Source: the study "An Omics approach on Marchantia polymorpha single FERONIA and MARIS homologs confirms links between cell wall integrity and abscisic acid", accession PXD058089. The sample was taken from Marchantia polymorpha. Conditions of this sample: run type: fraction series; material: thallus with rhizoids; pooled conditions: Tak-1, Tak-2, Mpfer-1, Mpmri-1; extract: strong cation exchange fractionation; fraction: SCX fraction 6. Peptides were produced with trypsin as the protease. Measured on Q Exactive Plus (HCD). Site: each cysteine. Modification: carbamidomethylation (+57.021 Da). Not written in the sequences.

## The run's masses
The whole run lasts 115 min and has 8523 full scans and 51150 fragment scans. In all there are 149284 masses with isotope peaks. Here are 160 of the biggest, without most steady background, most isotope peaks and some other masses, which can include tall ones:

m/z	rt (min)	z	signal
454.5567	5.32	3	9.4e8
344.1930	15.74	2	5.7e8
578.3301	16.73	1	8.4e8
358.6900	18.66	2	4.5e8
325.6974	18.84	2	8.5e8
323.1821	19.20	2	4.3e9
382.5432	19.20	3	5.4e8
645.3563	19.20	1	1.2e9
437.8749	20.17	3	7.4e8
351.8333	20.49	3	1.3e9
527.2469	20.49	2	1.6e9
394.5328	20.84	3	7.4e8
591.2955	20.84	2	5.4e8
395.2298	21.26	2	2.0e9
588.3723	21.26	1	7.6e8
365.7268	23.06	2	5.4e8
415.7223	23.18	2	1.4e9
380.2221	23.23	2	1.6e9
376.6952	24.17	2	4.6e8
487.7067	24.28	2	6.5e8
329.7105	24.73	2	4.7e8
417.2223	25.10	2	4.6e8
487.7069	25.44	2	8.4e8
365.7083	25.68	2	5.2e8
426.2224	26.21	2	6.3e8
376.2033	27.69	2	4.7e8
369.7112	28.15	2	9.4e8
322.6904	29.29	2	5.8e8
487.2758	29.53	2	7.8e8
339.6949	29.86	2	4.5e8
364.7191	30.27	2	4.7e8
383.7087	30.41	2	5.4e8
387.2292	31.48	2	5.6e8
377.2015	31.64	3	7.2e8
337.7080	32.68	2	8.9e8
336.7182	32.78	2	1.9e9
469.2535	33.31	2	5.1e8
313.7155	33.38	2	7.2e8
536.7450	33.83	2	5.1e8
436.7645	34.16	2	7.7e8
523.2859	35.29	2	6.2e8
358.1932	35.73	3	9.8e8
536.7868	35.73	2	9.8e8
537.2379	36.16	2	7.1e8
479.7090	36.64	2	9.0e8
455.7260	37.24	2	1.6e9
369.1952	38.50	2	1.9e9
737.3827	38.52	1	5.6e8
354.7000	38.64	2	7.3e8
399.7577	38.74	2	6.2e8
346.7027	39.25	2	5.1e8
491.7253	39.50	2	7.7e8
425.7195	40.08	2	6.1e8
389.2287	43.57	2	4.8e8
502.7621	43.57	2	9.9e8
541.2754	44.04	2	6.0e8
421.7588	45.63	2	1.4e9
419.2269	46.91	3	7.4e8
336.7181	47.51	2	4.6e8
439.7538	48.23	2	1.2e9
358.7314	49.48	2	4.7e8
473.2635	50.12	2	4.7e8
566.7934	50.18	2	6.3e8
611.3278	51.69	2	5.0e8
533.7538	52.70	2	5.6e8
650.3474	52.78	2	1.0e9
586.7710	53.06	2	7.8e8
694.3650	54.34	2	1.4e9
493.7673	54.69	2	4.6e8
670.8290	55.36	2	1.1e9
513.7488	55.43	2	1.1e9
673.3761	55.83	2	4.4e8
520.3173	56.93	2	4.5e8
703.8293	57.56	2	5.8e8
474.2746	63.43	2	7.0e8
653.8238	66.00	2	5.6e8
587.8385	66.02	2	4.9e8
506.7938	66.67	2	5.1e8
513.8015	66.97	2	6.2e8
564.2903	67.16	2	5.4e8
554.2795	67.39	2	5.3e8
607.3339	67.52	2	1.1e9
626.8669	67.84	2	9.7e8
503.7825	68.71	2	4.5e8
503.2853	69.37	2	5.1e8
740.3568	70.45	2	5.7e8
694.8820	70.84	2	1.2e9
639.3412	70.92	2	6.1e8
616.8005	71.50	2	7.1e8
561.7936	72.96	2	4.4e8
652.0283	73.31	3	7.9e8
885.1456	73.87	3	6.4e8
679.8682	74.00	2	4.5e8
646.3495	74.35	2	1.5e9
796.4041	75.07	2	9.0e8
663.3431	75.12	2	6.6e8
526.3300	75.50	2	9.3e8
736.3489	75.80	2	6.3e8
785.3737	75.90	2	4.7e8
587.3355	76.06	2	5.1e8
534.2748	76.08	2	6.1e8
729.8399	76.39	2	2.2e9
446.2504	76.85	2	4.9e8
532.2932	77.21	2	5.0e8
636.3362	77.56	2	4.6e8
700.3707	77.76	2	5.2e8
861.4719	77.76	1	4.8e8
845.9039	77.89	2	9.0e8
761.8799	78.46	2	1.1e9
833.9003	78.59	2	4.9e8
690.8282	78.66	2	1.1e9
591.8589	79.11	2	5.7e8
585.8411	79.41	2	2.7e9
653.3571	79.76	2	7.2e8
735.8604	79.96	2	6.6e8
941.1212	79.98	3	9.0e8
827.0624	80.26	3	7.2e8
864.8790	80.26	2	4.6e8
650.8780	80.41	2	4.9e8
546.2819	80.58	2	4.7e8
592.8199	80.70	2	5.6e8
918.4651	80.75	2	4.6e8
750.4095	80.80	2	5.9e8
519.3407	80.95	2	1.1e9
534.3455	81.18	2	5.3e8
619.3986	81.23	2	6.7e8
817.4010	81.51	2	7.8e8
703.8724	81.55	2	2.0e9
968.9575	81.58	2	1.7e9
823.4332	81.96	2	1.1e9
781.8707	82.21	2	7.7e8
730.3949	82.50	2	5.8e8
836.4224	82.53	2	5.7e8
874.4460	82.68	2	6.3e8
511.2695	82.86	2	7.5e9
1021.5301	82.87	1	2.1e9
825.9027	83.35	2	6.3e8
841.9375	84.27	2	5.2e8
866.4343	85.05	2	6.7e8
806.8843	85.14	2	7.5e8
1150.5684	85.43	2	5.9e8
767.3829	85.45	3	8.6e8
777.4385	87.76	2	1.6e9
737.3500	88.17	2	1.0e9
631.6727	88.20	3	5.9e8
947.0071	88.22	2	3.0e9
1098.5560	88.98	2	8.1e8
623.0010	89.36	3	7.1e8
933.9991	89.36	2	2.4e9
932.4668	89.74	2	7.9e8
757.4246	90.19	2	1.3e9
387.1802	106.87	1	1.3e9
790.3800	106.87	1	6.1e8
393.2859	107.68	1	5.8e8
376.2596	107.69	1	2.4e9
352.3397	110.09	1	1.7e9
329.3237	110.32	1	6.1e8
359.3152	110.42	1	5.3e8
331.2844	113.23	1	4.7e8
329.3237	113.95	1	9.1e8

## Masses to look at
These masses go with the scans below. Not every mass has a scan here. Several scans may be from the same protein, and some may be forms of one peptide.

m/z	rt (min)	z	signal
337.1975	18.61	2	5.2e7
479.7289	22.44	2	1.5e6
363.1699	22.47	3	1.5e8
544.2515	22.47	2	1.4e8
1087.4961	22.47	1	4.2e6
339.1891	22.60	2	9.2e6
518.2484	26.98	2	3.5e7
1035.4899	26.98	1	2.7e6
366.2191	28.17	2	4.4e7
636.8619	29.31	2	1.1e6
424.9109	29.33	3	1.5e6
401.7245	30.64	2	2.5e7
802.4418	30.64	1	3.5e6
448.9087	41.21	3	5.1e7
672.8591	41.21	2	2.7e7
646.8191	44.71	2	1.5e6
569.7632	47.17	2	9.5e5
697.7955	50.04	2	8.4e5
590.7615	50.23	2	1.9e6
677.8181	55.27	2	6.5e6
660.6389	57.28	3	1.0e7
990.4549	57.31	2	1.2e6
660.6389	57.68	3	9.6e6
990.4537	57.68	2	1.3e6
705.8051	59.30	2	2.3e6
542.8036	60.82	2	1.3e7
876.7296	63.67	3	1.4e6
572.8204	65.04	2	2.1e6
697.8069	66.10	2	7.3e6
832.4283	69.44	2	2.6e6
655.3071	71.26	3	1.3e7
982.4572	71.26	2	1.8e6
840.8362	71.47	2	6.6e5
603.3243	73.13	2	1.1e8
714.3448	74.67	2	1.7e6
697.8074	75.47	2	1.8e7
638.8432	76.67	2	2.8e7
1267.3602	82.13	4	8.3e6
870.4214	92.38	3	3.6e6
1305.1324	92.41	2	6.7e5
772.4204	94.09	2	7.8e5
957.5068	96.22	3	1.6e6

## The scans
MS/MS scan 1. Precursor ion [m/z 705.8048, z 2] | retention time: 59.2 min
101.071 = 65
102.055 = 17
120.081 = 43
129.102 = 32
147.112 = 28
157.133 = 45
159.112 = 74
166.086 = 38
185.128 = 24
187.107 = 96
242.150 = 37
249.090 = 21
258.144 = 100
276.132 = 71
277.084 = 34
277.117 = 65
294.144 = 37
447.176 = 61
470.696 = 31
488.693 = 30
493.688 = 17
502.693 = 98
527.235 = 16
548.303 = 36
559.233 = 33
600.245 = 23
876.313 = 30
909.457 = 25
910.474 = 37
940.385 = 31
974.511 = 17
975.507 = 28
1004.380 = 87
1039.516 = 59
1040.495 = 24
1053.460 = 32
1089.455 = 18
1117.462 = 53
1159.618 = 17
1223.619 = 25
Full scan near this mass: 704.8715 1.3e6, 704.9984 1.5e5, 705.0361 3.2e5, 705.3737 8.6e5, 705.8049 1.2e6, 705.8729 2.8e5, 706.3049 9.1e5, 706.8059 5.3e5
Candidate: M(+15.99)ESVHM(+15.99)EQLQF - 99%
Peak labels: 166.09: y(1); 294.14: y(2); 277.08: b(2); 600.25: b(5); 876.31: b(7); 1004.38: b(8); 502.69: b(8)++; 1117.46: b(9); 559.23: b(9)++; 276.13: y(2)-H2O; 277.12: y(2)-NH3; 940.39: b(8)-CH4SO; 493.69: b(8)-H2O++; 1053.46: b(9)-CH4SO; 249.09: a(2); 101.07: Imm-Q; 102.06: Imm-E; 120.08: Imm-F

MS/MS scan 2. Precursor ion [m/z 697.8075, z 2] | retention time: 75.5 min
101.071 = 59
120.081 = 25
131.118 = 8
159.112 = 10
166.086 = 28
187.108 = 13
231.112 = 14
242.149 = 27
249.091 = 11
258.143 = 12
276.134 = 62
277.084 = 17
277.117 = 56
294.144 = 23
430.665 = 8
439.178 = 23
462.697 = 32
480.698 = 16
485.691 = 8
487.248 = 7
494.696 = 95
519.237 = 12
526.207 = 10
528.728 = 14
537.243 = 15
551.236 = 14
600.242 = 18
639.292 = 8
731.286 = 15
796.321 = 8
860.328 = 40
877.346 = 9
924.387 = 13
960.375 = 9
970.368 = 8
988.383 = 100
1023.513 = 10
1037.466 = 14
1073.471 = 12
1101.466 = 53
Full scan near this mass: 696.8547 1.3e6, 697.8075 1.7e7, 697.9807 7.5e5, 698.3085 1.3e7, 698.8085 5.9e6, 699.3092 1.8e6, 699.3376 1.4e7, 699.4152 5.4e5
Against scan 1, this peptide measures about 15.99 Da lighter. Recurring here: scan 1's b(2), b(5), y(1) and y(2). Moved by the same mass, divided by the ion's charge: scan 1's b(7) to 860.33, b(8) to 988.38, b(8)++ to 494.70, b(9) to 1101.47, b(9)++ to 551.24.
Candidate: M(+15.99)ESVHMEQLQF - 99%
Peak labels: 166.09: y(1); 294.14: y(2); 277.08: b(2); 600.24: b(5); 731.29: b(6); 860.33: b(7); 430.67: b(7)++; 988.38: b(8); 494.70: b(8)++; 1101.47: b(9); 551.24: b(9)++; 276.13: y(2)-H2O; 277.12: y(2)-NH3; 796.32: b(7)-CH4SO; 924.39: b(8)-CH4SO; 970.37: b(8)-H2O; 485.69: b(8)-H2O++; 1037.47: b(9)-CH4SO; 249.09: a(2); 1073.47: a(9); 159.11: internal SV-CO; 187.11: internal SV; 242.15: internal QL; 526.21: internal HMEQ; 101.07: Imm-Q; 120.08: Imm-F

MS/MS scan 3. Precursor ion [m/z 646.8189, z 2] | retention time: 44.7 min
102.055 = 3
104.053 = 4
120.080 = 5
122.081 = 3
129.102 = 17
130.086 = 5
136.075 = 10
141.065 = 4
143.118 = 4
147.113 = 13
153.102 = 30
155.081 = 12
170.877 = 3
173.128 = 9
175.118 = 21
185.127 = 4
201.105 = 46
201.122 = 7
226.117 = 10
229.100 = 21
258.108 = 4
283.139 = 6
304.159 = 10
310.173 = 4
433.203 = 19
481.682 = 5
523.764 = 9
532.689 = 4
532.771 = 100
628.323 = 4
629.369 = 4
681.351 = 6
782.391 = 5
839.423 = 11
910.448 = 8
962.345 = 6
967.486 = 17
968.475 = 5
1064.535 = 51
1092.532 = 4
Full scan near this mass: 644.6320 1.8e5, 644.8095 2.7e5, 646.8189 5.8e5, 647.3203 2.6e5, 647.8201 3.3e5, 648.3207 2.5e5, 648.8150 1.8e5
Candidate: PMPGAGTGGVSAYK - 99%
Peak labels: 147.11: y(1); 310.17: y(2); 681.35: y(7); 782.39: y(8); 839.42: y(9); 910.45: y(10); 967.49: y(11); 1064.54: y(12); 532.77: y(12)++; 229.10: b(2); 129.10: y(1)-H2O; 130.09: y(1)-NH3; 523.76: y(12)-H2O++; 201.11: a(2); 155.08: internal PG; 226.12: internal PGA; 283.14: internal PGAG; 104.05: Imm-M; 136.08: Imm-Y

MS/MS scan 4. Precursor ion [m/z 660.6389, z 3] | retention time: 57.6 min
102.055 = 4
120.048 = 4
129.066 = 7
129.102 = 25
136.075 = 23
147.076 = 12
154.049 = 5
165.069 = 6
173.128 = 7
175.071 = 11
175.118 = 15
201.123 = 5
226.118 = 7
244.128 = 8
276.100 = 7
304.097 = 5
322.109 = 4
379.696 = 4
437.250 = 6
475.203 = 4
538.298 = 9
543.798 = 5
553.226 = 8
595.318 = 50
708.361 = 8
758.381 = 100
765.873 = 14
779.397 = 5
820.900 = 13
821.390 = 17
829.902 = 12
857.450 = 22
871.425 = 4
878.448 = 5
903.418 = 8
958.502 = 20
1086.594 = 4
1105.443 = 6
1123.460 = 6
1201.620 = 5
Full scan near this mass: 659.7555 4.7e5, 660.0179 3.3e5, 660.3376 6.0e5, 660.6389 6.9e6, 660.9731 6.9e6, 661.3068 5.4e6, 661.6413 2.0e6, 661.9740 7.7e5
Candidate: SSM(+15.99)QDDVDKTVYGTYVR - 99%
Peak labels: 175.12: y(1); 437.25: y(3); 538.30: y(4); 595.32: y(5); 758.38: y(6); 379.70: y(6)++; 857.45: y(7); 958.50: y(8); 1086.59: y(9); 543.80: y(9)++; 1201.62: y(10); 708.36: y(12)++; 765.87: y(13)++; 829.90: y(14)++; 903.42: y(15)++; 175.07: b(2); 322.11: b(3); 1123.46: b(10); 820.90: y(14)-H2O++; 821.39: y(14)-NH3++; 871.43: y(15)-CH4SO++; 304.10: b(3)-H2O; 1105.44: b(10)-H2O; 553.23: b(10)-H2O++; 147.08: a(2); 173.13: internal TV-CO; 201.12: internal TV; 244.13: internal DK; 276.10: internal M(+15.99)Q; 136.08: Imm-Y

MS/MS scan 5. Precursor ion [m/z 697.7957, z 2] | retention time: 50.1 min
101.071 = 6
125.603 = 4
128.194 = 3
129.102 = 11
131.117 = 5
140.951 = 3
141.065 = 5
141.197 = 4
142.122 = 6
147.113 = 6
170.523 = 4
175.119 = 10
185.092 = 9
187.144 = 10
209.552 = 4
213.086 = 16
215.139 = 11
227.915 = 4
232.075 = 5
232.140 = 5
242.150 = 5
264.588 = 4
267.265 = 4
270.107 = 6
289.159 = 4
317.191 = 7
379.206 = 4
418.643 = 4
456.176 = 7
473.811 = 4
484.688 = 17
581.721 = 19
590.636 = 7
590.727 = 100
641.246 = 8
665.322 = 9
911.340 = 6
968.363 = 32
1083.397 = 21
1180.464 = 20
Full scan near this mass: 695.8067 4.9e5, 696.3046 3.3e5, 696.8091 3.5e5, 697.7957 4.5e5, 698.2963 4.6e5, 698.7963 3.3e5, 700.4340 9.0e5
Candidate: LTPDGPDCCFGR - 99%
Peak labels: 175.12: y(1); 232.14: y(2); 379.21: y(3); 911.34: y(7); 456.18: y(7)++; 968.36: y(8); 484.69: y(8)++; 1083.40: y(9); 1180.46: y(10); 590.73: y(10)++; 641.25: y(11)++; 215.14: b(2); 581.72: y(10)-H2O++; 187.14: a(2); 185.09: internal PD-CO; 213.09: internal PD; 270.11: internal PDG

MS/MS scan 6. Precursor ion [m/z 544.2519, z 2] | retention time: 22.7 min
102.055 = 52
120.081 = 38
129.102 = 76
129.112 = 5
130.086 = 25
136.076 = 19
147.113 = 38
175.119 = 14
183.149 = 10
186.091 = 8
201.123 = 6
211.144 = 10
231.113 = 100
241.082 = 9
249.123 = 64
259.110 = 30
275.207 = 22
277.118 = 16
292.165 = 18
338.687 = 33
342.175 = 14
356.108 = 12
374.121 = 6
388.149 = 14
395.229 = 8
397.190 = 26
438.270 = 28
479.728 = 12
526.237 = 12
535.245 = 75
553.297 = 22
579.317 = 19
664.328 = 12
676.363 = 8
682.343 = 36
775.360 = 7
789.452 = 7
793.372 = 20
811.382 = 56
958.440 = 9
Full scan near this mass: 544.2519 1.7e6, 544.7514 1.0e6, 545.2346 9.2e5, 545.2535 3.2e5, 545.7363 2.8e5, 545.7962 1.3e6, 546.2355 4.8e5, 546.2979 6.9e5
Candidate: EFEEDYKK - 99%
Peak labels: 147.11: y(1); 275.21: y(2); 438.27: y(3); 553.30: y(4); 682.34: y(5); 811.38: y(6); 479.73: y(7)++; 277.12: b(2); 129.10: y(1)-H2O; 130.09: y(1)-NH3; 664.33: y(5)-H2O; 793.37: y(6)-H2O; 397.19: y(6)-H2O++; 259.11: b(2)-H2O; 388.15: b(3)-H2O; 102.06: a(1); 249.12: a(2); 535.25: precursor-H2O++; 292.17: internal YK; 356.11: internal EED-H2O; 374.12: internal EED; 120.08: Imm-F; 136.08: Imm-Y

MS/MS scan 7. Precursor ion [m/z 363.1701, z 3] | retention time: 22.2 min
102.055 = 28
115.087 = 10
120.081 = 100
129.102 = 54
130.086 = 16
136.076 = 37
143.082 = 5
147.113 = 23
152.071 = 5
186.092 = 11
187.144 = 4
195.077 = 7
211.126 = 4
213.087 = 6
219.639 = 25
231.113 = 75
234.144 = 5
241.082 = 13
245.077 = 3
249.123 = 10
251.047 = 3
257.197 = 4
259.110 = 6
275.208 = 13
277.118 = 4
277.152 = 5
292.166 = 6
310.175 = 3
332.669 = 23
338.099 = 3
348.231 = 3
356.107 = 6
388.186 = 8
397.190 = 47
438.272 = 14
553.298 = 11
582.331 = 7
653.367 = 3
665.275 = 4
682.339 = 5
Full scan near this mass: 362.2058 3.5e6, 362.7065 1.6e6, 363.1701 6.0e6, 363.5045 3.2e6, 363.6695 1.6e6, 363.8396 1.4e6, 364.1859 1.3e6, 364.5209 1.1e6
The same neutral mass as scan 6, in a different charge state. Recurring here: scan 6's b(2), y(1), y(2), y(3), y(4) and y(5).
Candidate: EFEEDYKK - 99%
Peak labels: 147.11: y(1); 275.21: y(2); 438.27: y(3); 219.64: y(3)++; 553.30: y(4); 277.15: y(4)++; 682.34: y(5); 277.12: b(2); 129.10: y(1)-H2O; 130.09: y(1)-NH3; 257.20: y(2)-H2O; 211.13: y(3)-NH3++; 332.67: y(5)-H2O++; 397.19: y(6)-H2O++; 259.11: b(2)-H2O; 102.06: a(1); 249.12: a(2); 245.08: internal ED; 292.17: internal YK; 120.08: Imm-F; 136.08: Imm-Y

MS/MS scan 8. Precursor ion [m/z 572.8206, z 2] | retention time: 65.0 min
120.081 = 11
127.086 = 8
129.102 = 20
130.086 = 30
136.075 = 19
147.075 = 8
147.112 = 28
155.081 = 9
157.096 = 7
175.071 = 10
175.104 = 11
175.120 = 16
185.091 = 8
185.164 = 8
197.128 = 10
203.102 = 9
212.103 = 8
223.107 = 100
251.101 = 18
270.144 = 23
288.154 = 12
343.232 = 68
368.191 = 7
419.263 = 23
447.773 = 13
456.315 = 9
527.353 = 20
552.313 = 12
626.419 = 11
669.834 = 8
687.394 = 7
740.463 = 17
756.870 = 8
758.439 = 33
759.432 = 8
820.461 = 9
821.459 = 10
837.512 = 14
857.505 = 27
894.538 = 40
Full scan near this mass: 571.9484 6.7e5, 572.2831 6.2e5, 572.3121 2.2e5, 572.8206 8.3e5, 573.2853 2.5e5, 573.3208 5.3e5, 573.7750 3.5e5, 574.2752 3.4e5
Candidate: SYGPNVAIPVK - 99%
Peak labels: 147.11: y(1); 343.23: y(3); 456.32: y(4); 527.35: y(5); 626.42: y(6); 740.46: y(7); 837.51: y(8); 419.26: y(8)++; 894.54: y(9); 447.77: y(9)++; 251.10: b(2); 129.10: y(1)-H2O; 130.09: y(1)-NH3; 223.11: a(2); 127.09: internal GP-CO; 155.08: internal GP; 197.13: internal PV; 212.10: internal PN; 368.19: internal GPNV; 136.08: Imm-Y

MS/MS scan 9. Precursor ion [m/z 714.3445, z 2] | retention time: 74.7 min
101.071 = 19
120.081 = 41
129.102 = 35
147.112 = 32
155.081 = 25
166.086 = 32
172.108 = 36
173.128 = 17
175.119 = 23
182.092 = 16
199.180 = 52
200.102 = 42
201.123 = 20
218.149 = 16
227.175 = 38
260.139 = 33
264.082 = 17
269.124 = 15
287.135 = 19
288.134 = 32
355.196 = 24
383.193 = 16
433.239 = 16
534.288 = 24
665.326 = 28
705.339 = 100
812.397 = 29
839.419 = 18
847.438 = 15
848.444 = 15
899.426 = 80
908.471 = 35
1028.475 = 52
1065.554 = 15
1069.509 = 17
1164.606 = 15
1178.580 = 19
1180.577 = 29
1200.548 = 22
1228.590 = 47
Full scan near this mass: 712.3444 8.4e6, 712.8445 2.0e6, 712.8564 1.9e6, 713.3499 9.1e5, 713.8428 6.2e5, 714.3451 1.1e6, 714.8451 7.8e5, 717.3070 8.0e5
Candidate: QASLESFMTGSAAK - 99%
Peak labels: 147.11: y(1); 218.15: y(2); 433.24: y(5); 534.29: y(6); 665.33: y(7); 812.40: y(8); 899.43: y(9); 1028.48: y(10); 1228.59: y(12); 200.10: b(2); 287.14: b(3); 129.10: y(1)-H2O; 201.12: y(2)-NH3; 182.09: b(2)-H2O; 269.12: b(3)-H2O; 383.19: b(4)-NH3; 101.07: a(1); 172.11: a(2); 705.34: precursor-H2O++; 120.08: Imm-F

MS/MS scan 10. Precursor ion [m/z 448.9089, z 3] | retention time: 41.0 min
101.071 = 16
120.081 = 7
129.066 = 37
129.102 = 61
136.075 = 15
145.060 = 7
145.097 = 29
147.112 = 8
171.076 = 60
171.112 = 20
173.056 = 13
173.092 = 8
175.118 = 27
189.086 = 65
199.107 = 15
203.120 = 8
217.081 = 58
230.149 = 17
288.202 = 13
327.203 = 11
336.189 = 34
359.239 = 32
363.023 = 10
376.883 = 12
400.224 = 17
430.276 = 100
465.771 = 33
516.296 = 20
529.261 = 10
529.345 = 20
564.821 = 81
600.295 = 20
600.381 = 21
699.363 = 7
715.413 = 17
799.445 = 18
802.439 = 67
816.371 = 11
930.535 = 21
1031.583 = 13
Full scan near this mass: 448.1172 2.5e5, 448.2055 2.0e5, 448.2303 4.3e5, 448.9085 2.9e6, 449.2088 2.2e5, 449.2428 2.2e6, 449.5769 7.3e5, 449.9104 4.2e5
Candidate: TDPTKSDAVAALR - 99%
Peak labels: 175.12: y(1); 288.20: y(2); 359.24: y(3); 430.28: y(4); 529.35: y(5); 600.38: y(6); 715.41: y(7); 802.44: y(8); 930.54: y(9); 465.77: y(9)++; 1031.58: y(10); 516.30: y(10)++; 564.82: y(11)++; 376.88: y(11)+++; 217.08: b(2); 816.37: b(8); 529.26: b(11)++; 189.09: a(2); 171.11: internal AV; 199.11: internal PT; 230.15: internal TK; 327.20: internal PTK; 600.30: internal PTKSDA

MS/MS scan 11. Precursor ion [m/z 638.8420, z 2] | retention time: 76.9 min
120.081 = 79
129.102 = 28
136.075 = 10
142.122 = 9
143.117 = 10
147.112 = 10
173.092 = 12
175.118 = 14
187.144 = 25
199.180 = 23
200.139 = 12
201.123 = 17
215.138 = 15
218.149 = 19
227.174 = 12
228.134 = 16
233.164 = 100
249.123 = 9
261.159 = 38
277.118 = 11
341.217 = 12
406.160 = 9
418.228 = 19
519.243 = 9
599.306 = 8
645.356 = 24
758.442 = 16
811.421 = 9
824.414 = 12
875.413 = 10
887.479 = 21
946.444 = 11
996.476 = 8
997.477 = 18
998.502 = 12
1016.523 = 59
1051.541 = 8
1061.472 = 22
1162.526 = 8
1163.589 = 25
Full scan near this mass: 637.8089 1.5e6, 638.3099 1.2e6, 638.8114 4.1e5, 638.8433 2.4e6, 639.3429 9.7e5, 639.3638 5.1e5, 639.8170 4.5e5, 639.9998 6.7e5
Candidate: IFEEINIAEKA - 99%
Peak labels: 218.15: y(2); 418.23: y(4); 645.36: y(6); 758.44: y(7); 887.48: y(8); 1016.52: y(9); 1163.59: y(10); 261.16: b(2); 519.24: b(4); 200.14: y(2)-H2O; 201.12: y(2)-NH3; 233.16: a(2); 228.13: internal IN; 249.12: internal FE-CO; 277.12: internal FE; 341.22: internal INI; 406.16: internal FEE; 120.08: Imm-F

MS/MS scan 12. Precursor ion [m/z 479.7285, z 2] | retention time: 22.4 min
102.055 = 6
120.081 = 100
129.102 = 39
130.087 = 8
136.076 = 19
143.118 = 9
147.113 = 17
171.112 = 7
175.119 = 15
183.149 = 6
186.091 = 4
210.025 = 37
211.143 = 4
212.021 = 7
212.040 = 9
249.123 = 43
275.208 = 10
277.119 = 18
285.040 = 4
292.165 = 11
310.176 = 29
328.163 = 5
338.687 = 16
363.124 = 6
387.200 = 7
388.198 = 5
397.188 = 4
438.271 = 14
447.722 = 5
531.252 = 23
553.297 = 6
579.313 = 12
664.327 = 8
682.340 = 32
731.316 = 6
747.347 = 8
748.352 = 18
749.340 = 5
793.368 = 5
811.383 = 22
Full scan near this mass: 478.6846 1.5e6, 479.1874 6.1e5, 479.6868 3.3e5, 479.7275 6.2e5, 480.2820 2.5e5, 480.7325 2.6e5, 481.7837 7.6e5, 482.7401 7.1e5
Relative to scan 7, the neutral mass is about 129.05 Da lighter. The two peak together, so the shorter may have broken off the longer in the ion source. Recurring here: scan 7's y(1), y(2), y(3), y(4) and y(5).
Candidate: FEEDYKK - 99%
Peak labels: 147.11: y(1); 275.21: y(2); 438.27: y(3); 553.30: y(4); 682.34: y(5); 811.38: y(6); 277.12: b(2); 129.10: y(1)-H2O; 130.09: y(1)-NH3; 664.33: y(5)-H2O; 793.37: y(6)-H2O; 397.19: y(6)-H2O++; 249.12: a(2); 292.17: internal YK; 102.06: Imm-E; 120.08: Imm-F; 136.08: Imm-Y

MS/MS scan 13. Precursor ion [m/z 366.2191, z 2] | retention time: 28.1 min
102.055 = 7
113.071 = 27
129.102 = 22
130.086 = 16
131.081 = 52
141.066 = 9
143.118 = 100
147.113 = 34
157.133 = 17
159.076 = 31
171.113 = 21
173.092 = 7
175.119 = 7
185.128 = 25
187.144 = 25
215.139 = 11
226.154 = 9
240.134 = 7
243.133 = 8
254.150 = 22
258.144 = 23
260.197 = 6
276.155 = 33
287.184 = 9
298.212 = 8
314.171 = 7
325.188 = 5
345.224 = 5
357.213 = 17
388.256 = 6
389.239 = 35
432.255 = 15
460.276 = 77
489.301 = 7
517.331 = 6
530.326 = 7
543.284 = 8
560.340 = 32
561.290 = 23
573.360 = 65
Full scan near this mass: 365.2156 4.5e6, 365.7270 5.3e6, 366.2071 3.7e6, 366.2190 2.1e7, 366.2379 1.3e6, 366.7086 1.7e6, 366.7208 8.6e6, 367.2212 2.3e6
Candidate: GTLALEK - 98%
Peak labels: 147.11: y(1); 276.16: y(2); 389.24: y(3); 460.28: y(4); 573.36: y(5); 287.18: y(5)++; 159.08: b(2); 129.10: y(1)-H2O; 130.09: y(1)-NH3; 258.14: y(2)-H2O; 141.07: b(2)-H2O; 254.15: b(3)-H2O; 325.19: b(4)-H2O; 131.08: a(2); 357.21: precursor-H2O++; 157.13: internal LA-CO; 185.13: internal LA; 187.14: internal TL-CO; 215.14: internal TL; 243.13: internal LE; 298.21: internal LAL; 314.17: internal ALE; 102.06: Imm-E

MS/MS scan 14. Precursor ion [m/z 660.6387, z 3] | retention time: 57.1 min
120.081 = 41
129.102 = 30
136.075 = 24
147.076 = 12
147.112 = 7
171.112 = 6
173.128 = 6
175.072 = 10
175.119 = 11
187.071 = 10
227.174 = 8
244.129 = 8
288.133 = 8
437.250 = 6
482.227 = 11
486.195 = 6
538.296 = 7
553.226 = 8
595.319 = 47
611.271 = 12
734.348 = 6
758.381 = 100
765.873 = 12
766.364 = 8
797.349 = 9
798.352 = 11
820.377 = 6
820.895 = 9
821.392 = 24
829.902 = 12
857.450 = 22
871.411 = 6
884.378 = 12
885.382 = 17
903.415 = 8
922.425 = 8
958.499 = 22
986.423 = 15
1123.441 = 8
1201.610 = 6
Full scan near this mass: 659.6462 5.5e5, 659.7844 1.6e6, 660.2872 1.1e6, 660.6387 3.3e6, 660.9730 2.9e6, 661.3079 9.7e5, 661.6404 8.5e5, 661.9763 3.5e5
The same precursor as scan 4. Shared peaks include that scan's y(4), y(5), y(6), y(7), y(8), y(10), y(13)++ and y(14)++.
Candidate: SSM(+15.99)QDDVDKTVYGTYVR - 99%
Peak labels: 175.12: y(1); 437.25: y(3); 538.30: y(4); 595.32: y(5); 758.38: y(6); 857.45: y(7); 958.50: y(8); 1201.61: y(10); 765.87: y(13)++; 829.90: y(14)++; 175.07: b(2); 820.90: y(14)-H2O++; 821.39: y(14)-NH3++; 553.23: b(10)-H2O++; 147.08: a(2); 244.13: internal DK; 136.08: Imm-Y

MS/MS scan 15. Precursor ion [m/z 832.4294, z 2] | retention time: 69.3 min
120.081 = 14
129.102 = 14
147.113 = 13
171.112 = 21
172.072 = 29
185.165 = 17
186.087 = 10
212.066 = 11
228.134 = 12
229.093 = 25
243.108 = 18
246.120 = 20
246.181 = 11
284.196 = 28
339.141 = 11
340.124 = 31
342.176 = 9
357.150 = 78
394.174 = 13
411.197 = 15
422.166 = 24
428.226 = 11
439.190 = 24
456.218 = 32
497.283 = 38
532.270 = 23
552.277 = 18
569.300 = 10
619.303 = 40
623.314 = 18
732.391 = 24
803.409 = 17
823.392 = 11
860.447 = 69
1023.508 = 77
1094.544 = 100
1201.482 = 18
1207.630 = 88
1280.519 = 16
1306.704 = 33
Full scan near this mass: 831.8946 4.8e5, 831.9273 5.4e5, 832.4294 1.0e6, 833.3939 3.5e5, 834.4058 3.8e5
Candidate: unknown

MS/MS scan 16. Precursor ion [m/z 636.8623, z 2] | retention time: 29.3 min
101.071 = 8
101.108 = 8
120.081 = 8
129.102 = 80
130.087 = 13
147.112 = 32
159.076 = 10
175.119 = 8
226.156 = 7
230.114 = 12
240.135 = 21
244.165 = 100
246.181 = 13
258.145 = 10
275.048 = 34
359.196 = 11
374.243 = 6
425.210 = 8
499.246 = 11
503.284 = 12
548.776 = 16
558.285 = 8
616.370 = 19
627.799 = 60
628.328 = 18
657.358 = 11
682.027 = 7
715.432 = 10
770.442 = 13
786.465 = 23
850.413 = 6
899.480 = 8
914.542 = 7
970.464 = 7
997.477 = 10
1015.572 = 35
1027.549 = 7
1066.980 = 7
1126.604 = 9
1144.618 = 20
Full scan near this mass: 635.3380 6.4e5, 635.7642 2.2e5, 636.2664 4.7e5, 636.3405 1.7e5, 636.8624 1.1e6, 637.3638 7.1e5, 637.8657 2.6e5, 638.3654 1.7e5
Candidate: KETQAVIEQVK - 99%
Peak labels: 147.11: y(1); 246.18: y(2); 374.24: y(3); 503.28: y(4); 616.37: y(5); 715.43: y(6); 786.47: y(7); 914.54: y(8); 1015.57: y(9); 1144.62: y(10); 258.15: b(2); 359.20: b(3); 558.29: b(5); 657.36: b(6); 770.44: b(7); 899.48: b(8); 1027.55: b(9); 1126.60: b(10); 129.10: y(1)-H2O; 130.09: y(1)-NH3; 240.14: b(2)-H2O; 101.11: a(1); 230.11: internal TQ; 101.07: Imm-Q

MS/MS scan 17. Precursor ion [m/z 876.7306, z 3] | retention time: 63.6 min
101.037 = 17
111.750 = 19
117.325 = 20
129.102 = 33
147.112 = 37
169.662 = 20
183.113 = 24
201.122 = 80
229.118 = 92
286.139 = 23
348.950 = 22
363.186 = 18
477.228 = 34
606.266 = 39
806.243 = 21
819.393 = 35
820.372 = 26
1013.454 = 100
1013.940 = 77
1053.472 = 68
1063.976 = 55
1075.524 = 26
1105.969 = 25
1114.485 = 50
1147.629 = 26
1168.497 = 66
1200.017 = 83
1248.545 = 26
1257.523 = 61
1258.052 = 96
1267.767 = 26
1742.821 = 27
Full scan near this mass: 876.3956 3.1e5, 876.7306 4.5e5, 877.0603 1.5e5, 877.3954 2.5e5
Candidate: IDGNTTGEDRESAIDSFNVENSEK as its M+1 isotope - 99%
Peak labels: 147.11: y(1); 363.19: y(3); 477.23: y(4); 606.27: y(5); 819.39: y(7); 1053.47: y(9); 1168.50: y(10); 1013.45: y(18)++; 1063.98: y(19)++; 1114.49: y(20)++; 1200.02: y(22)++; 1257.52: y(23)++; 229.12: b(2); 286.14: b(3); 129.10: y(1)-H2O; 1105.97: y(20)-NH3++; 1248.55: y(23)-H2O++; 201.12: a(2)

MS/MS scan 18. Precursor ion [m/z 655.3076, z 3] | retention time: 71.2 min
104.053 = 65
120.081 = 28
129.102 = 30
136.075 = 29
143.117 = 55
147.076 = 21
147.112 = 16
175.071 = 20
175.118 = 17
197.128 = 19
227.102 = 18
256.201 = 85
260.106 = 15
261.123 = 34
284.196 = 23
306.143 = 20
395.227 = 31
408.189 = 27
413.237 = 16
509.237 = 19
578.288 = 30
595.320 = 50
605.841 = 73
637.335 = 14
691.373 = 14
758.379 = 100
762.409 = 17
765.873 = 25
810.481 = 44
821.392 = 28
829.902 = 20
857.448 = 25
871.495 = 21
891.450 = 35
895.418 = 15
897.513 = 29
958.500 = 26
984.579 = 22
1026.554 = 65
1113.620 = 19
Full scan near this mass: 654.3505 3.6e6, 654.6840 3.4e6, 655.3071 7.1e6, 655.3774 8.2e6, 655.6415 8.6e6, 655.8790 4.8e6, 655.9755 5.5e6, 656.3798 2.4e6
Against scan 14, the neutral mass is about 15.99 Da lighter. Shared peaks include scan 14's b(2), y(1), y(5), y(6), y(7), y(8), y(13)++ and y(14)++.
Candidate: SSMQDDVDKTVYGTYVR - 99%
Peak labels: 175.12: y(1); 595.32: y(5); 758.38: y(6); 857.45: y(7); 958.50: y(8); 765.87: y(13)++; 829.90: y(14)++; 175.07: b(2); 578.29: y(5)-NH3; 821.39: y(14)-NH3++; 147.08: a(2); 104.05: Imm-M; 136.08: Imm-Y

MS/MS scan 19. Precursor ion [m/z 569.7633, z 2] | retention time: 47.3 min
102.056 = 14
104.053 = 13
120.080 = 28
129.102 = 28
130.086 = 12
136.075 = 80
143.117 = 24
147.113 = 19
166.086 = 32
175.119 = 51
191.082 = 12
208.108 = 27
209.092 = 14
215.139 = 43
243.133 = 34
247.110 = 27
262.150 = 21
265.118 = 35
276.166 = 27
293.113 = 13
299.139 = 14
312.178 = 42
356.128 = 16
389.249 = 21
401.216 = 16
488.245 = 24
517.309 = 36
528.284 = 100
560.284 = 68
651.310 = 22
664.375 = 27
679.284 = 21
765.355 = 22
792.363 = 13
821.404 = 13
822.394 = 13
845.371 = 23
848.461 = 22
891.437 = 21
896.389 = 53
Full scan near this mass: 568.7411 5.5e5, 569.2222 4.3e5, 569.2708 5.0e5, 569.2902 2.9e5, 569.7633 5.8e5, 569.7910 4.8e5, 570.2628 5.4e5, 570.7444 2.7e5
Candidate: LEMNYSPER - 99%
Peak labels: 175.12: y(1); 401.22: y(3); 488.25: y(4); 651.31: y(5); 765.36: y(6); 896.39: y(7); 243.13: b(2); 215.14: a(2); 102.06: Imm-E; 104.05: Imm-M; 136.08: Imm-Y

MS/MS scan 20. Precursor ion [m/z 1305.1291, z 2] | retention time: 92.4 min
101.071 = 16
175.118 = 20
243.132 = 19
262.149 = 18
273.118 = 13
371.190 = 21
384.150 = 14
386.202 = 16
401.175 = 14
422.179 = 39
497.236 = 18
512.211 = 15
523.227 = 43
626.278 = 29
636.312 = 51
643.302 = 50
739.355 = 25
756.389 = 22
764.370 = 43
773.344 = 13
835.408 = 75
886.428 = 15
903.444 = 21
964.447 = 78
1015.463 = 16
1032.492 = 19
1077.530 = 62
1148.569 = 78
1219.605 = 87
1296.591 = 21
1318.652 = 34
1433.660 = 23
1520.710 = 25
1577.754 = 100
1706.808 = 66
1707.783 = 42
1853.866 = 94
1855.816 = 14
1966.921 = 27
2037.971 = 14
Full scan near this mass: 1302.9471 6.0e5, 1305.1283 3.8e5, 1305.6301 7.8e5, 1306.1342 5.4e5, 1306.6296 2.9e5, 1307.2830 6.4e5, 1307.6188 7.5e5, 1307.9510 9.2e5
Candidate: LEQSNALFEGSDVAALEAQLTCSR - 99%
Peak labels: 175.12: y(1); 262.15: y(2); 422.18: y(3); 523.23: y(4); 636.31: y(5); 764.37: y(6); 835.41: y(7); 964.45: y(8); 1077.53: y(9); 1148.57: y(10); 1219.61: y(11); 1318.65: y(12); 1520.71: y(14); 1577.75: y(15); 1706.81: y(16); 1853.87: y(17); 1966.92: y(18); 2037.97: y(19); 243.13: b(2); 371.19: b(3); 643.30: b(6); 756.39: b(7); 903.44: b(8); 1032.49: b(9); 626.28: b(6)-NH3; 739.36: b(7)-NH3; 886.43: b(8)-NH3; 1015.46: b(9)-NH3; 1296.59: precursor-NH3++; 273.12: internal SNA; 386.20: internal SNAL; 401.18: internal QSNA; 101.07: Imm-Q

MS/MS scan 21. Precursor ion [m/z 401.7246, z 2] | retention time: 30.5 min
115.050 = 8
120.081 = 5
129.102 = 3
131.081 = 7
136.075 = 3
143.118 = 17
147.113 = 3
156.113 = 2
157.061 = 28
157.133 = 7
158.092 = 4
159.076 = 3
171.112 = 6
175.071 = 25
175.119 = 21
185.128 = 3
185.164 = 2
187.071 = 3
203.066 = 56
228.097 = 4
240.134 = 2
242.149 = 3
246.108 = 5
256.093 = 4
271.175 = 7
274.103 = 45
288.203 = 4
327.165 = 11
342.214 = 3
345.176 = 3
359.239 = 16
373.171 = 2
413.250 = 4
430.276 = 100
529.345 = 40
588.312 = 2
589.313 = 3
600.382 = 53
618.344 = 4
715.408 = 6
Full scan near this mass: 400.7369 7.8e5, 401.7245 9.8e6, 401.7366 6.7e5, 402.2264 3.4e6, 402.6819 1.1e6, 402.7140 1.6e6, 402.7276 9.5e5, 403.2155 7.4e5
Against scan 10, this peptide measures about 542.27 Da lighter. The peaks in common include that scan's y(1), y(2), y(3), y(4), y(5), y(6) and y(7). Moved by the same mass: that scan's b(8) to 274.10 (b(3) here).
Candidate: SDAVAALR - 99%
Peak labels: 175.12: y(1); 288.20: y(2); 359.24: y(3); 430.28: y(4); 529.35: y(5); 600.38: y(6); 715.41: y(7); 203.07: b(2); 274.10: b(3); 373.17: b(4); 158.09: y(1)-NH3; 271.18: y(2)-NH3; 342.21: y(3)-NH3; 413.25: y(4)-NH3; 256.09: b(3)-H2O; 175.07: a(2); 246.11: a(3); 345.18: a(4); 143.12: internal AV-CO; 157.13: internal AL-CO; 159.08: internal DA-CO; 171.11: internal AV; 185.13: internal AL; 187.07: internal DA; 242.15: internal AVA

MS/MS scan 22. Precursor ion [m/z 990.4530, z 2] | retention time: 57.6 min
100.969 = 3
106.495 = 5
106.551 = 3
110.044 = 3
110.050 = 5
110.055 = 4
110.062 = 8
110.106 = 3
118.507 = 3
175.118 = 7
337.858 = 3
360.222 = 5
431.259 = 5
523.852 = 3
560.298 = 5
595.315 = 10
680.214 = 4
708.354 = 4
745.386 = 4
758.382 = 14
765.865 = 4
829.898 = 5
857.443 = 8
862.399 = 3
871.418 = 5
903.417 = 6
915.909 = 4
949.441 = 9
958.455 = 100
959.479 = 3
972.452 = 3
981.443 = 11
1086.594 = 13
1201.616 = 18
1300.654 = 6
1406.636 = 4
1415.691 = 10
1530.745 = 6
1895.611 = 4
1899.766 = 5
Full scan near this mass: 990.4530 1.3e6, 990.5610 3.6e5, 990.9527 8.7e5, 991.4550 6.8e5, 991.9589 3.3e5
The same neutral mass as scan 14, in a different charge state. Shared peaks include scan 14's y(1), y(5), y(6), y(7), y(10), y(13)++ and y(14)++.
Candidate: SSM(+15.99)QDDVDKTVYGTYVR - 99%
Peak labels: 175.12: y(1); 595.32: y(5); 758.38: y(6); 857.44: y(7); 1086.59: y(9); 1201.62: y(10); 1300.65: y(11); 1415.69: y(12); 708.35: y(12)++; 1530.75: y(13); 765.87: y(13)++; 829.90: y(14)++; 903.42: y(15)++; 680.21: b(6); 871.42: y(15)-CH4SO++; 958.46: precursor-CH4SO++; 981.44: precursor-H2O++

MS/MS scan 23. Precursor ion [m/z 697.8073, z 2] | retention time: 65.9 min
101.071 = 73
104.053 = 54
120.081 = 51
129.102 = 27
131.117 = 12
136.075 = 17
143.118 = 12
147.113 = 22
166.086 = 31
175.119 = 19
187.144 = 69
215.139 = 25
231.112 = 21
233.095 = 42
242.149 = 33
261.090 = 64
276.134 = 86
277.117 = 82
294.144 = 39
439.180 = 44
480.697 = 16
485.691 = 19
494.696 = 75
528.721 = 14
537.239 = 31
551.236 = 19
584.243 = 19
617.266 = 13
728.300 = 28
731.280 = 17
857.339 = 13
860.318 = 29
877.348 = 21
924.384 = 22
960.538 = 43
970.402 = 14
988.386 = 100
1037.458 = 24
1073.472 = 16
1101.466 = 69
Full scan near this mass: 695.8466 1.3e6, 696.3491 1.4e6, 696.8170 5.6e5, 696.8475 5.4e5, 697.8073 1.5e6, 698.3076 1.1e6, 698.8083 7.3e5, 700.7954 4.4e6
Same precursor as scan 2, but 10 min earlier. A modification may sit on another residue here, which would move the fragments between the two sites. Recurring here: scan 2's b(6), b(7), b(8), b(8)++, b(9), b(9)++, y(1) and y(2).
Candidate: MESVHM(+15.99)EQLQF - 99%
Peak labels: 166.09: y(1); 294.14: y(2); 261.09: b(2); 584.24: b(5); 731.28: b(6); 860.32: b(7); 988.39: b(8); 494.70: b(8)++; 1101.47: b(9); 551.24: b(9)++; 276.13: y(2)-H2O; 277.12: y(2)-NH3; 924.38: b(8)-CH4SO; 485.69: b(8)-H2O++; 233.10: a(2); 1073.47: a(9); 242.15: internal QL; 101.07: Imm-Q; 104.05: Imm-M; 120.08: Imm-F

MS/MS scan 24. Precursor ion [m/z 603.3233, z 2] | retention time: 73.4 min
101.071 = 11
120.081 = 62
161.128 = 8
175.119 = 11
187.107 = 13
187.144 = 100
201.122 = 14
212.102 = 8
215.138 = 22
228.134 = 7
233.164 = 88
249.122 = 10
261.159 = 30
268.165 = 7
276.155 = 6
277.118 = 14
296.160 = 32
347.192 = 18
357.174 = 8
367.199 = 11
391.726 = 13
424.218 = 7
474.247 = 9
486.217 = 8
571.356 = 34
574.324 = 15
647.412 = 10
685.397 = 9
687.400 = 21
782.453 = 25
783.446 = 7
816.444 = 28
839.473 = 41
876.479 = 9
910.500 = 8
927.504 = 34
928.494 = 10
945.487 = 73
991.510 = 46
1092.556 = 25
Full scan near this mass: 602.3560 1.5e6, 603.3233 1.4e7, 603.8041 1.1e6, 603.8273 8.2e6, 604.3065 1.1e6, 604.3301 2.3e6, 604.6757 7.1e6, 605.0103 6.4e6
Relative to scan 11, this peptide measures about 71.04 Da lighter. Shared peaks include that scan's b(2). Moved by the same mass: scan 11's y(4) to 347.19 (y(3) here), y(6) to 574.32 (y(5) here), y(7) to 687.40 (y(6) here), y(8) to 816.44 (y(7) here), y(9) to 945.49 (y(8) here).
Candidate: IFEEINIAEK - 99%
Peak labels: 276.16: y(2); 347.19: y(3); 574.32: y(5); 687.40: y(6); 816.44: y(7); 945.49: y(8); 1092.56: y(9); 261.16: b(2); 233.16: a(2); 228.13: internal IN; 249.12: internal FE-CO; 277.12: internal FE; 357.17: internal EIN; 486.22: internal EEIN; 120.08: Imm-F

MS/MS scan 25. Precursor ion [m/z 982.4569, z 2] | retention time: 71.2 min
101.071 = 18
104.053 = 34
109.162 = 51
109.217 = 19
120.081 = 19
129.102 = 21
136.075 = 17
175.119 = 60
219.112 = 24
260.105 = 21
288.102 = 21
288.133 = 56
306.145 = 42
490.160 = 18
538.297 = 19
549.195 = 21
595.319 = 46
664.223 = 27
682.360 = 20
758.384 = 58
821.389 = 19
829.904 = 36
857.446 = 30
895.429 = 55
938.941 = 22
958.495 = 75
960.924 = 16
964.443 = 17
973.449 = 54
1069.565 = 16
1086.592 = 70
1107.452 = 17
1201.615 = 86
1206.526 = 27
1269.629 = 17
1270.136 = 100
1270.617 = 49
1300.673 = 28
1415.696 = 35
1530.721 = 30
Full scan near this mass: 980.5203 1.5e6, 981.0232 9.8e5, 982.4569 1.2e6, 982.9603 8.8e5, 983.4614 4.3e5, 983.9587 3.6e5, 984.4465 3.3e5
The same neutral mass as scan 18, in a different charge state and at about the same time. Recurring here: scan 18's y(1), y(5), y(6), y(7), y(8) and y(14)++.
Candidate: SSMQDDVDKTVYGTYVR - 99%
Peak labels: 175.12: y(1); 538.30: y(4); 595.32: y(5); 758.38: y(6); 857.45: y(7); 958.50: y(8); 1086.59: y(9); 1201.62: y(10); 1300.67: y(11); 1415.70: y(12); 1530.72: y(13); 829.90: y(14)++; 895.43: y(15)++; 938.94: y(16)++; 549.20: b(5); 664.22: b(6); 1107.45: b(10); 1206.53: b(11); 1069.57: y(9)-NH3; 821.39: y(14)-NH3++; 288.10: b(3)-H2O; 973.45: precursor-H2O++; 260.11: internal MQ; 490.16: internal MQDD; 101.07: Imm-Q; 104.05: Imm-M; 136.08: Imm-Y

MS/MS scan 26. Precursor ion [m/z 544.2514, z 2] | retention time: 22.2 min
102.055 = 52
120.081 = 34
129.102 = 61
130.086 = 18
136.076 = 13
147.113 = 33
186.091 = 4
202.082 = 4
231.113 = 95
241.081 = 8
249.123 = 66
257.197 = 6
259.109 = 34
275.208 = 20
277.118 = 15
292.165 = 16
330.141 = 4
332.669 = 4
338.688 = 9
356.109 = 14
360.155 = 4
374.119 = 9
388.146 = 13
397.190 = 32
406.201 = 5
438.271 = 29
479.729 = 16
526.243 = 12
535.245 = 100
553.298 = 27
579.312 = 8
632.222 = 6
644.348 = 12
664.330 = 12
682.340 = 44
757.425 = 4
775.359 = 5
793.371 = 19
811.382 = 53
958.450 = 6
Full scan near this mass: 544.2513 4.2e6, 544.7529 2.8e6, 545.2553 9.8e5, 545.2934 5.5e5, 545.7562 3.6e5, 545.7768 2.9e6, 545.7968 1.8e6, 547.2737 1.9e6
Same neutral mass as scan 7, at another charge and at about the same time. Recurring here: that scan's b(2), y(1), y(2), y(3), y(4) and y(5).
Candidate: EFEEDYKK - 99%
Peak labels: 147.11: y(1); 275.21: y(2); 438.27: y(3); 553.30: y(4); 682.34: y(5); 811.38: y(6); 958.45: y(7); 479.73: y(7)++; 277.12: b(2); 129.10: y(1)-H2O; 130.09: y(1)-NH3; 257.20: y(2)-H2O; 664.33: y(5)-H2O; 332.67: y(5)-H2O++; 793.37: y(6)-H2O; 397.19: y(6)-H2O++; 259.11: b(2)-H2O; 388.15: b(3)-H2O; 632.22: b(5)-H2O; 102.06: a(1); 249.12: a(2); 535.25: precursor-H2O++; 292.17: internal YK; 356.11: internal EED-H2O; 374.12: internal EED; 120.08: Imm-F; 136.08: Imm-Y

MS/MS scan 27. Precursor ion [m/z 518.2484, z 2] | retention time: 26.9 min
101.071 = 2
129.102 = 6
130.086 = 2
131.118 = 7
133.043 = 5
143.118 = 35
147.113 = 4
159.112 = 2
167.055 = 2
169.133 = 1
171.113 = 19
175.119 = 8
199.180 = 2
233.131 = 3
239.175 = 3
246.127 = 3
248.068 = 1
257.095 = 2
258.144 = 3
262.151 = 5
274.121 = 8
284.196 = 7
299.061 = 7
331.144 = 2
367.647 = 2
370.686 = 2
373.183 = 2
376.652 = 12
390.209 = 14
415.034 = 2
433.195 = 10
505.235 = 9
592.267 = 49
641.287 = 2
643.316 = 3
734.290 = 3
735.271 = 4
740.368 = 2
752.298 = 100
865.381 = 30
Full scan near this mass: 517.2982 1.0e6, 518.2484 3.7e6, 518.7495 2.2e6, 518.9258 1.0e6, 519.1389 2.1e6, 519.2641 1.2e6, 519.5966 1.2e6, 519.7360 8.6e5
Candidate: GLICSDQSR - 99%
Peak labels: 175.12: y(1); 262.15: y(2); 390.21: y(3); 505.24: y(4); 592.27: y(5); 752.30: y(6); 376.65: y(6)++; 865.38: y(7); 433.20: y(7)++; 171.11: b(2); 284.20: b(3); 373.18: y(3)-NH3; 734.29: y(6)-H2O; 735.27: y(6)-NH3; 367.65: y(6)-H2O++; 143.12: a(2); 246.13: internal IC-CO; 248.07: internal CS; 274.12: internal IC; 101.07: Imm-Q; 133.04: Imm-C(cam)

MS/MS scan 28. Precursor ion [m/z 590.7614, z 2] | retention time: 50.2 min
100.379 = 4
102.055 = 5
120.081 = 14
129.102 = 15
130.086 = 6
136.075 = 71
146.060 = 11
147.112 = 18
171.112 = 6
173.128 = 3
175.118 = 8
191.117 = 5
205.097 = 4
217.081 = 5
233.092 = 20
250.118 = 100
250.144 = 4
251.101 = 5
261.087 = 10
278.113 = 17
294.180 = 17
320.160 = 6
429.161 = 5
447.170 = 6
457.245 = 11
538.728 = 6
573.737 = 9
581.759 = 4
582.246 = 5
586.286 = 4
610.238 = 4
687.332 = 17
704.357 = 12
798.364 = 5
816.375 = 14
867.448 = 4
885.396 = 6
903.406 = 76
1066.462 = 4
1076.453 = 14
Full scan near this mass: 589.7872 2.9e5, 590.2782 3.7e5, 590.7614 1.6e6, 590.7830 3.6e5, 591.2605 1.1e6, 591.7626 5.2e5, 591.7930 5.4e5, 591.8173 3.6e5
Candidate: NYSETEYFK - 99%
Peak labels: 147.11: y(1); 294.18: y(2); 457.25: y(3); 586.29: y(4); 687.33: y(5); 816.38: y(6); 903.41: y(7); 1066.46: y(8); 278.11: b(2); 129.10: y(1)-H2O; 130.09: y(1)-NH3; 798.36: y(6)-H2O; 885.40: y(7)-H2O; 261.09: b(2)-NH3; 250.12: a(2); 581.76: precursor-H2O++; 582.25: precursor-NH3++; 217.08: internal SE; 233.09: internal YS-H2O; 251.10: internal YS; 447.17: internal SETE; 102.06: Imm-E; 120.08: Imm-F; 136.08: Imm-Y

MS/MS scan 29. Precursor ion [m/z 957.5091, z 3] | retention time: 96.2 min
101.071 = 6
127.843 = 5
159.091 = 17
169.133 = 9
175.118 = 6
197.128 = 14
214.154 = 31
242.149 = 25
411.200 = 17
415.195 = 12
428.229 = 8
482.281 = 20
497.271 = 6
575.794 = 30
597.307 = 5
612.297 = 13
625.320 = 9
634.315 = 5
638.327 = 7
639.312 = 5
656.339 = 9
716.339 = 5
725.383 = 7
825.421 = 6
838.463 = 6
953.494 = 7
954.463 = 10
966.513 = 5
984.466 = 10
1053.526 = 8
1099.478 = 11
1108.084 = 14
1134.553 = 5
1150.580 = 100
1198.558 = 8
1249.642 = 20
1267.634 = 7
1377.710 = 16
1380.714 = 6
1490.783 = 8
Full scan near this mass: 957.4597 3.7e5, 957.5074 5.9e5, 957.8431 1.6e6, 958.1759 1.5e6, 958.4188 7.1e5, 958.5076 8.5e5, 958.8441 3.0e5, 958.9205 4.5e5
Candidate: QIWLDPATQVDLIQVPVEEVDGLHR - 99%
Peak labels: 175.12: y(1); 482.28: y(4); 597.31: y(5); 825.42: y(7); 954.46: y(8); 1150.58: y(10); 575.79: y(10)++; 1249.64: y(11); 625.32: y(11)++; 1377.71: y(12); 1490.78: y(13); 1108.08: y(20)++; 242.15: b(2); 428.23: b(3); 656.34: b(5); 1053.53: b(9); 1267.63: b(11); 1380.71: b(12); 411.20: b(3)-NH3; 638.33: b(5)-H2O; 639.31: b(5)-NH3; 101.07: a(1); 214.15: a(2); 169.13: internal VP-CO; 197.13: internal VP; 415.20: internal WLD; 497.27: internal PATQV; 612.30: internal PATQVD; 159.09: Imm-W

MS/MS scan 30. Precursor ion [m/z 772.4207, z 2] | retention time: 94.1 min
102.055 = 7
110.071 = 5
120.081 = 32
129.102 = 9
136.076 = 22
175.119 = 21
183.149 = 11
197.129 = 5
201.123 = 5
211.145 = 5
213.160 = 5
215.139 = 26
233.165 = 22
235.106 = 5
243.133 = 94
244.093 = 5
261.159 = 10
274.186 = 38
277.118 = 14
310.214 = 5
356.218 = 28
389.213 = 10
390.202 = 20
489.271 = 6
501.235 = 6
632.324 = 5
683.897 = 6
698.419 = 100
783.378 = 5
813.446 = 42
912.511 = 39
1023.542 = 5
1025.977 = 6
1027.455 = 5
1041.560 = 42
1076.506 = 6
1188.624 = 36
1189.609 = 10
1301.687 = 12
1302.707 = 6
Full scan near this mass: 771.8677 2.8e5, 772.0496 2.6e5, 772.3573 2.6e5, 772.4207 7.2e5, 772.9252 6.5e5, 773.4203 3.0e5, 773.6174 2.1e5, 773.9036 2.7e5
Candidate: LELFEVDPLVDVR - 99%
Peak labels: 175.12: y(1); 274.19: y(2); 389.21: y(3); 698.42: y(6); 813.45: y(7); 912.51: y(8); 1041.56: y(9); 1188.62: y(10); 243.13: b(2); 356.22: b(3); 632.32: b(5); 1023.54: y(9)-H2O; 215.14: a(2); 183.15: internal PL-CO; 211.15: internal PL; 213.16: internal LV; 233.17: internal LF-CO; 261.16: internal LF; 277.12: internal FE; 310.21: internal PLV; 390.20: internal ELF; 489.27: internal LFEV; 102.06: Imm-E; 120.08: Imm-F

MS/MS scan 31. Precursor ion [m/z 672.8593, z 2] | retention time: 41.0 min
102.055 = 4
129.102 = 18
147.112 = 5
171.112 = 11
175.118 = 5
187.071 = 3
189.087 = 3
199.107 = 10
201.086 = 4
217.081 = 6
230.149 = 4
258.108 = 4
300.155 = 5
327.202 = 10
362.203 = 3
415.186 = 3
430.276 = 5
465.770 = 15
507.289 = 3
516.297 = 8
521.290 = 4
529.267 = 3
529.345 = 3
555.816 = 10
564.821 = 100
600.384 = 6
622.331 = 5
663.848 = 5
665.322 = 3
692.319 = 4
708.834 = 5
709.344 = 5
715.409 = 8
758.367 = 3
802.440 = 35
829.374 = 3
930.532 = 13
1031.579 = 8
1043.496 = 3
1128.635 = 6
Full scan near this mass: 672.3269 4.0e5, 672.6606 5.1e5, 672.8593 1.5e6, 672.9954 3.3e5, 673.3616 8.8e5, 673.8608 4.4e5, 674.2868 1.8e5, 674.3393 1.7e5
The same neutral mass as scan 10, in a different charge state and at about the same time. Shared peaks include scan 10's y(6), y(7), y(8), y(9), y(9)++, y(10), y(10)++ and y(11)++.
Candidate: TDPTKSDAVAALR - 99%
Peak labels: 175.12: y(1); 430.28: y(4); 529.35: y(5); 600.38: y(6); 715.41: y(7); 802.44: y(8); 930.53: y(9); 465.77: y(9)++; 1031.58: y(10); 516.30: y(10)++; 1128.64: y(11); 564.82: y(11)++; 622.33: y(12)++; 217.08: b(2); 415.19: b(4); 529.27: b(11)++; 507.29: y(10)-H2O++; 555.82: y(11)-H2O++; 189.09: a(2); 663.85: precursor-H2O++; 187.07: internal DA; 199.11: internal PT; 230.15: internal TK; 327.20: internal PTK
Likely also present: LGEAEVSTGQTLHSGADQSK (3+), giving 147.11: y(1); 171.11: b(2); 300.16: b(3); 362.20: y(3); 692.32: y(7); 829.37: y(8)

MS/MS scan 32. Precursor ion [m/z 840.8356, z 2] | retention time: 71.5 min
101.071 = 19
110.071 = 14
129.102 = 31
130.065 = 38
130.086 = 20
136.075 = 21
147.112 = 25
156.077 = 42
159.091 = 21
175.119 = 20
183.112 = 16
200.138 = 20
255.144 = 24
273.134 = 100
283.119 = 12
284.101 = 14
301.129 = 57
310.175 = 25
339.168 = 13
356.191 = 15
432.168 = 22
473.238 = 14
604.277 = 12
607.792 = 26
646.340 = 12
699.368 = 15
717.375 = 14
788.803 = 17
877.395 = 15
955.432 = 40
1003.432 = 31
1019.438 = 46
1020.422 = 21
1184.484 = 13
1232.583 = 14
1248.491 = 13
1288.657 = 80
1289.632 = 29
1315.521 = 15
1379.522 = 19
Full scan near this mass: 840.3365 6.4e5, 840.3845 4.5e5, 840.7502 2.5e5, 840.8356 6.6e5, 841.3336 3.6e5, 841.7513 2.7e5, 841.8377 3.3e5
Candidate: NWMNDPNGM(+15.99)MYYK as its M+1 isotope - 95%
Peak labels: 147.11: y(1); 310.18: y(2); 473.24: y(3); 604.28: y(4); 1019.44: y(8); 1248.49: y(10); 301.13: b(2); 432.17: b(3); 129.10: y(1)-H2O; 130.09: y(1)-NH3; 955.43: y(8)-CH4SO; 283.12: b(2)-H2O; 284.10: b(2)-NH3; 273.13: a(2); 136.08: Imm-Y; 159.09: Imm-W

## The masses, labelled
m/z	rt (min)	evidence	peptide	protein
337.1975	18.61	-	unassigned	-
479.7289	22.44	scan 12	FEEDYKK	Photosystem II Psb27 protein (A0A176W3U1)
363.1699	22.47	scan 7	EFEEDYKK	Photosystem II Psb27 protein (A0A176W3U1)
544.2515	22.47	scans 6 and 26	EFEEDYKK	Photosystem II Psb27 protein (A0A176W3U1)
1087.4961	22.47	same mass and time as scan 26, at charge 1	EFEEDYKK	Photosystem II Psb27 protein (A0A176W3U1)
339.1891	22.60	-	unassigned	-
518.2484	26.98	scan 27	GLICSDQSR	Beta-fructofuranosidase (A0A176VH93)
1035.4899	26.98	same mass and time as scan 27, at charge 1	GLICSDQSR	Beta-fructofuranosidase (A0A176VH93)
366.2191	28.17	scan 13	GTLALEK	Photosystem II Psb27 protein (A0A176W3U1)
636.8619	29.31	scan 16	KETQAVIEQVK	Photosystem II Psb27 protein (A0A176W3U1)
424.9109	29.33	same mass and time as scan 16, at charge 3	KETQAVIEQVK	Photosystem II Psb27 protein (A0A176W3U1)
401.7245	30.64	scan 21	SDAVAALR	Photosystem II Psb27 protein (A0A176W3U1)
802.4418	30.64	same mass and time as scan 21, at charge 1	SDAVAALR	Photosystem II Psb27 protein (A0A176W3U1)
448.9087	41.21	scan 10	TDPTKSDAVAALR	Photosystem II Psb27 protein (A0A176W3U1)
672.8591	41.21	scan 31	TDPTKSDAVAALR	Photosystem II Psb27 protein (A0A176W3U1)
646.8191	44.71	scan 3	PMPGAGTGGVSAYK	DM2 domain-containing protein (A0AAF6BA61)
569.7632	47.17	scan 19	LEMNYSPER	DM2 domain-containing protein (A0AAF6BA61)
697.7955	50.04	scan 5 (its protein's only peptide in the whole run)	LTPDGPDCCFGR	Uncharacterized protein (A0AAF6BH95) (rests on one peptide)
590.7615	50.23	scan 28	NYSETEYFK	Uncharacterized protein (A0AAF6B0Y6)
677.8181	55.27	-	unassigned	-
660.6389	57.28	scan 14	SSM(+15.99)QDDVDKTVYGTYVR	Beta-fructofuranosidase (A0A176VH93)
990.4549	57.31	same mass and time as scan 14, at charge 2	SSM(+15.99)QDDVDKTVYGTYVR	Beta-fructofuranosidase (A0A176VH93)
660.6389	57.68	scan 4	SSM(+15.99)QDDVDKTVYGTYVR	Beta-fructofuranosidase (A0A176VH93)
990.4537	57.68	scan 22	SSM(+15.99)QDDVDKTVYGTYVR	Beta-fructofuranosidase (A0A176VH93)
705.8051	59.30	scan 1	M(+15.99)ESVHM(+15.99)EQLQF	Beta-fructofuranosidase (A0A176VH93)
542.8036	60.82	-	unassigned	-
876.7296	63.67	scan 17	IDGNTTGEDRESAIDSFNVENSEK as its M+1 isotope	Uncharacterized protein (A0AAF6B0Y6)
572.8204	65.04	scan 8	SYGPNVAIPVK	Photosystem II Psb27 protein (A0A176W3U1)
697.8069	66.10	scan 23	MESVHM(+15.99)EQLQF	Beta-fructofuranosidase (A0A176VH93)
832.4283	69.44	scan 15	unassigned	-
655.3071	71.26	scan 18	SSMQDDVDKTVYGTYVR	Beta-fructofuranosidase (A0A176VH93)
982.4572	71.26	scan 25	SSMQDDVDKTVYGTYVR	Beta-fructofuranosidase (A0A176VH93)
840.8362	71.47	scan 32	NWMNDPNGM(+15.99)MYYK as its M+1 isotope	Beta-fructofuranosidase (A0A176VH93)
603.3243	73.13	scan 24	IFEEINIAEK	Photosystem II Psb27 protein (A0A176W3U1)
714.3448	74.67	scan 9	QASLESFMTGSAAK	Uncharacterized protein (A0AAF6B0Y6)
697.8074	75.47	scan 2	M(+15.99)ESVHMEQLQF	Beta-fructofuranosidase (A0A176VH93)
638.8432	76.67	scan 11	IFEEINIAEKA	Photosystem II Psb27 protein (A0A176W3U1)
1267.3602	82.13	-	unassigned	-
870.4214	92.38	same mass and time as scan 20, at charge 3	LEQSNALFEGSDVAALEAQLTCSR	Beta-fructofuranosidase (A0A176VH93)
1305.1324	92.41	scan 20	LEQSNALFEGSDVAALEAQLTCSR	Beta-fructofuranosidase (A0A176VH93)
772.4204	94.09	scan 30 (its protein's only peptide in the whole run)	LELFEVDPLVDVR	Cation-chloride cotransporter 1 (A0A176WPU5) (rests on one peptide)
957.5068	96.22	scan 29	QIWLDPATQVDLIQVPVEEVDGLHR	Beta-fructofuranosidase (A0A176VH93)

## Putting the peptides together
- Scans 1, 2, 4, 14, 18, 20, 22, 23, 25, 27, 29 and 32: 6 peptides of Beta-fructofuranosidase (AXG93_411s1070, A0A176VH93). These scans cover residues 172-184, 477-501, 538-561, 603-628 and 694-704 of its 704 residues.
- Scans 3 and 19: 2 peptides of DM2 domain-containing protein (Mp_4g15340, A0AAF6BA61). These scans cover residues 98-111 and 296-304 of its 520 residues.
- Scans 6, 7, 8, 10, 11, 12, 13, 16, 21, 24, 26 and 31: 9 peptides of Photosystem II Psb27 protein (AXG93_4193s1040, A0A176W3U1). These scans cover residues 175-212, 250-260 and 265-275 of its 296 residues.
- Scans 9, 17 and 28: 3 peptides of Uncharacterized protein (Mp_3g15030, A0AAF6B0Y6). These scans cover residues 617-640, 831-839 and 1137-1150 of its 1155 residues.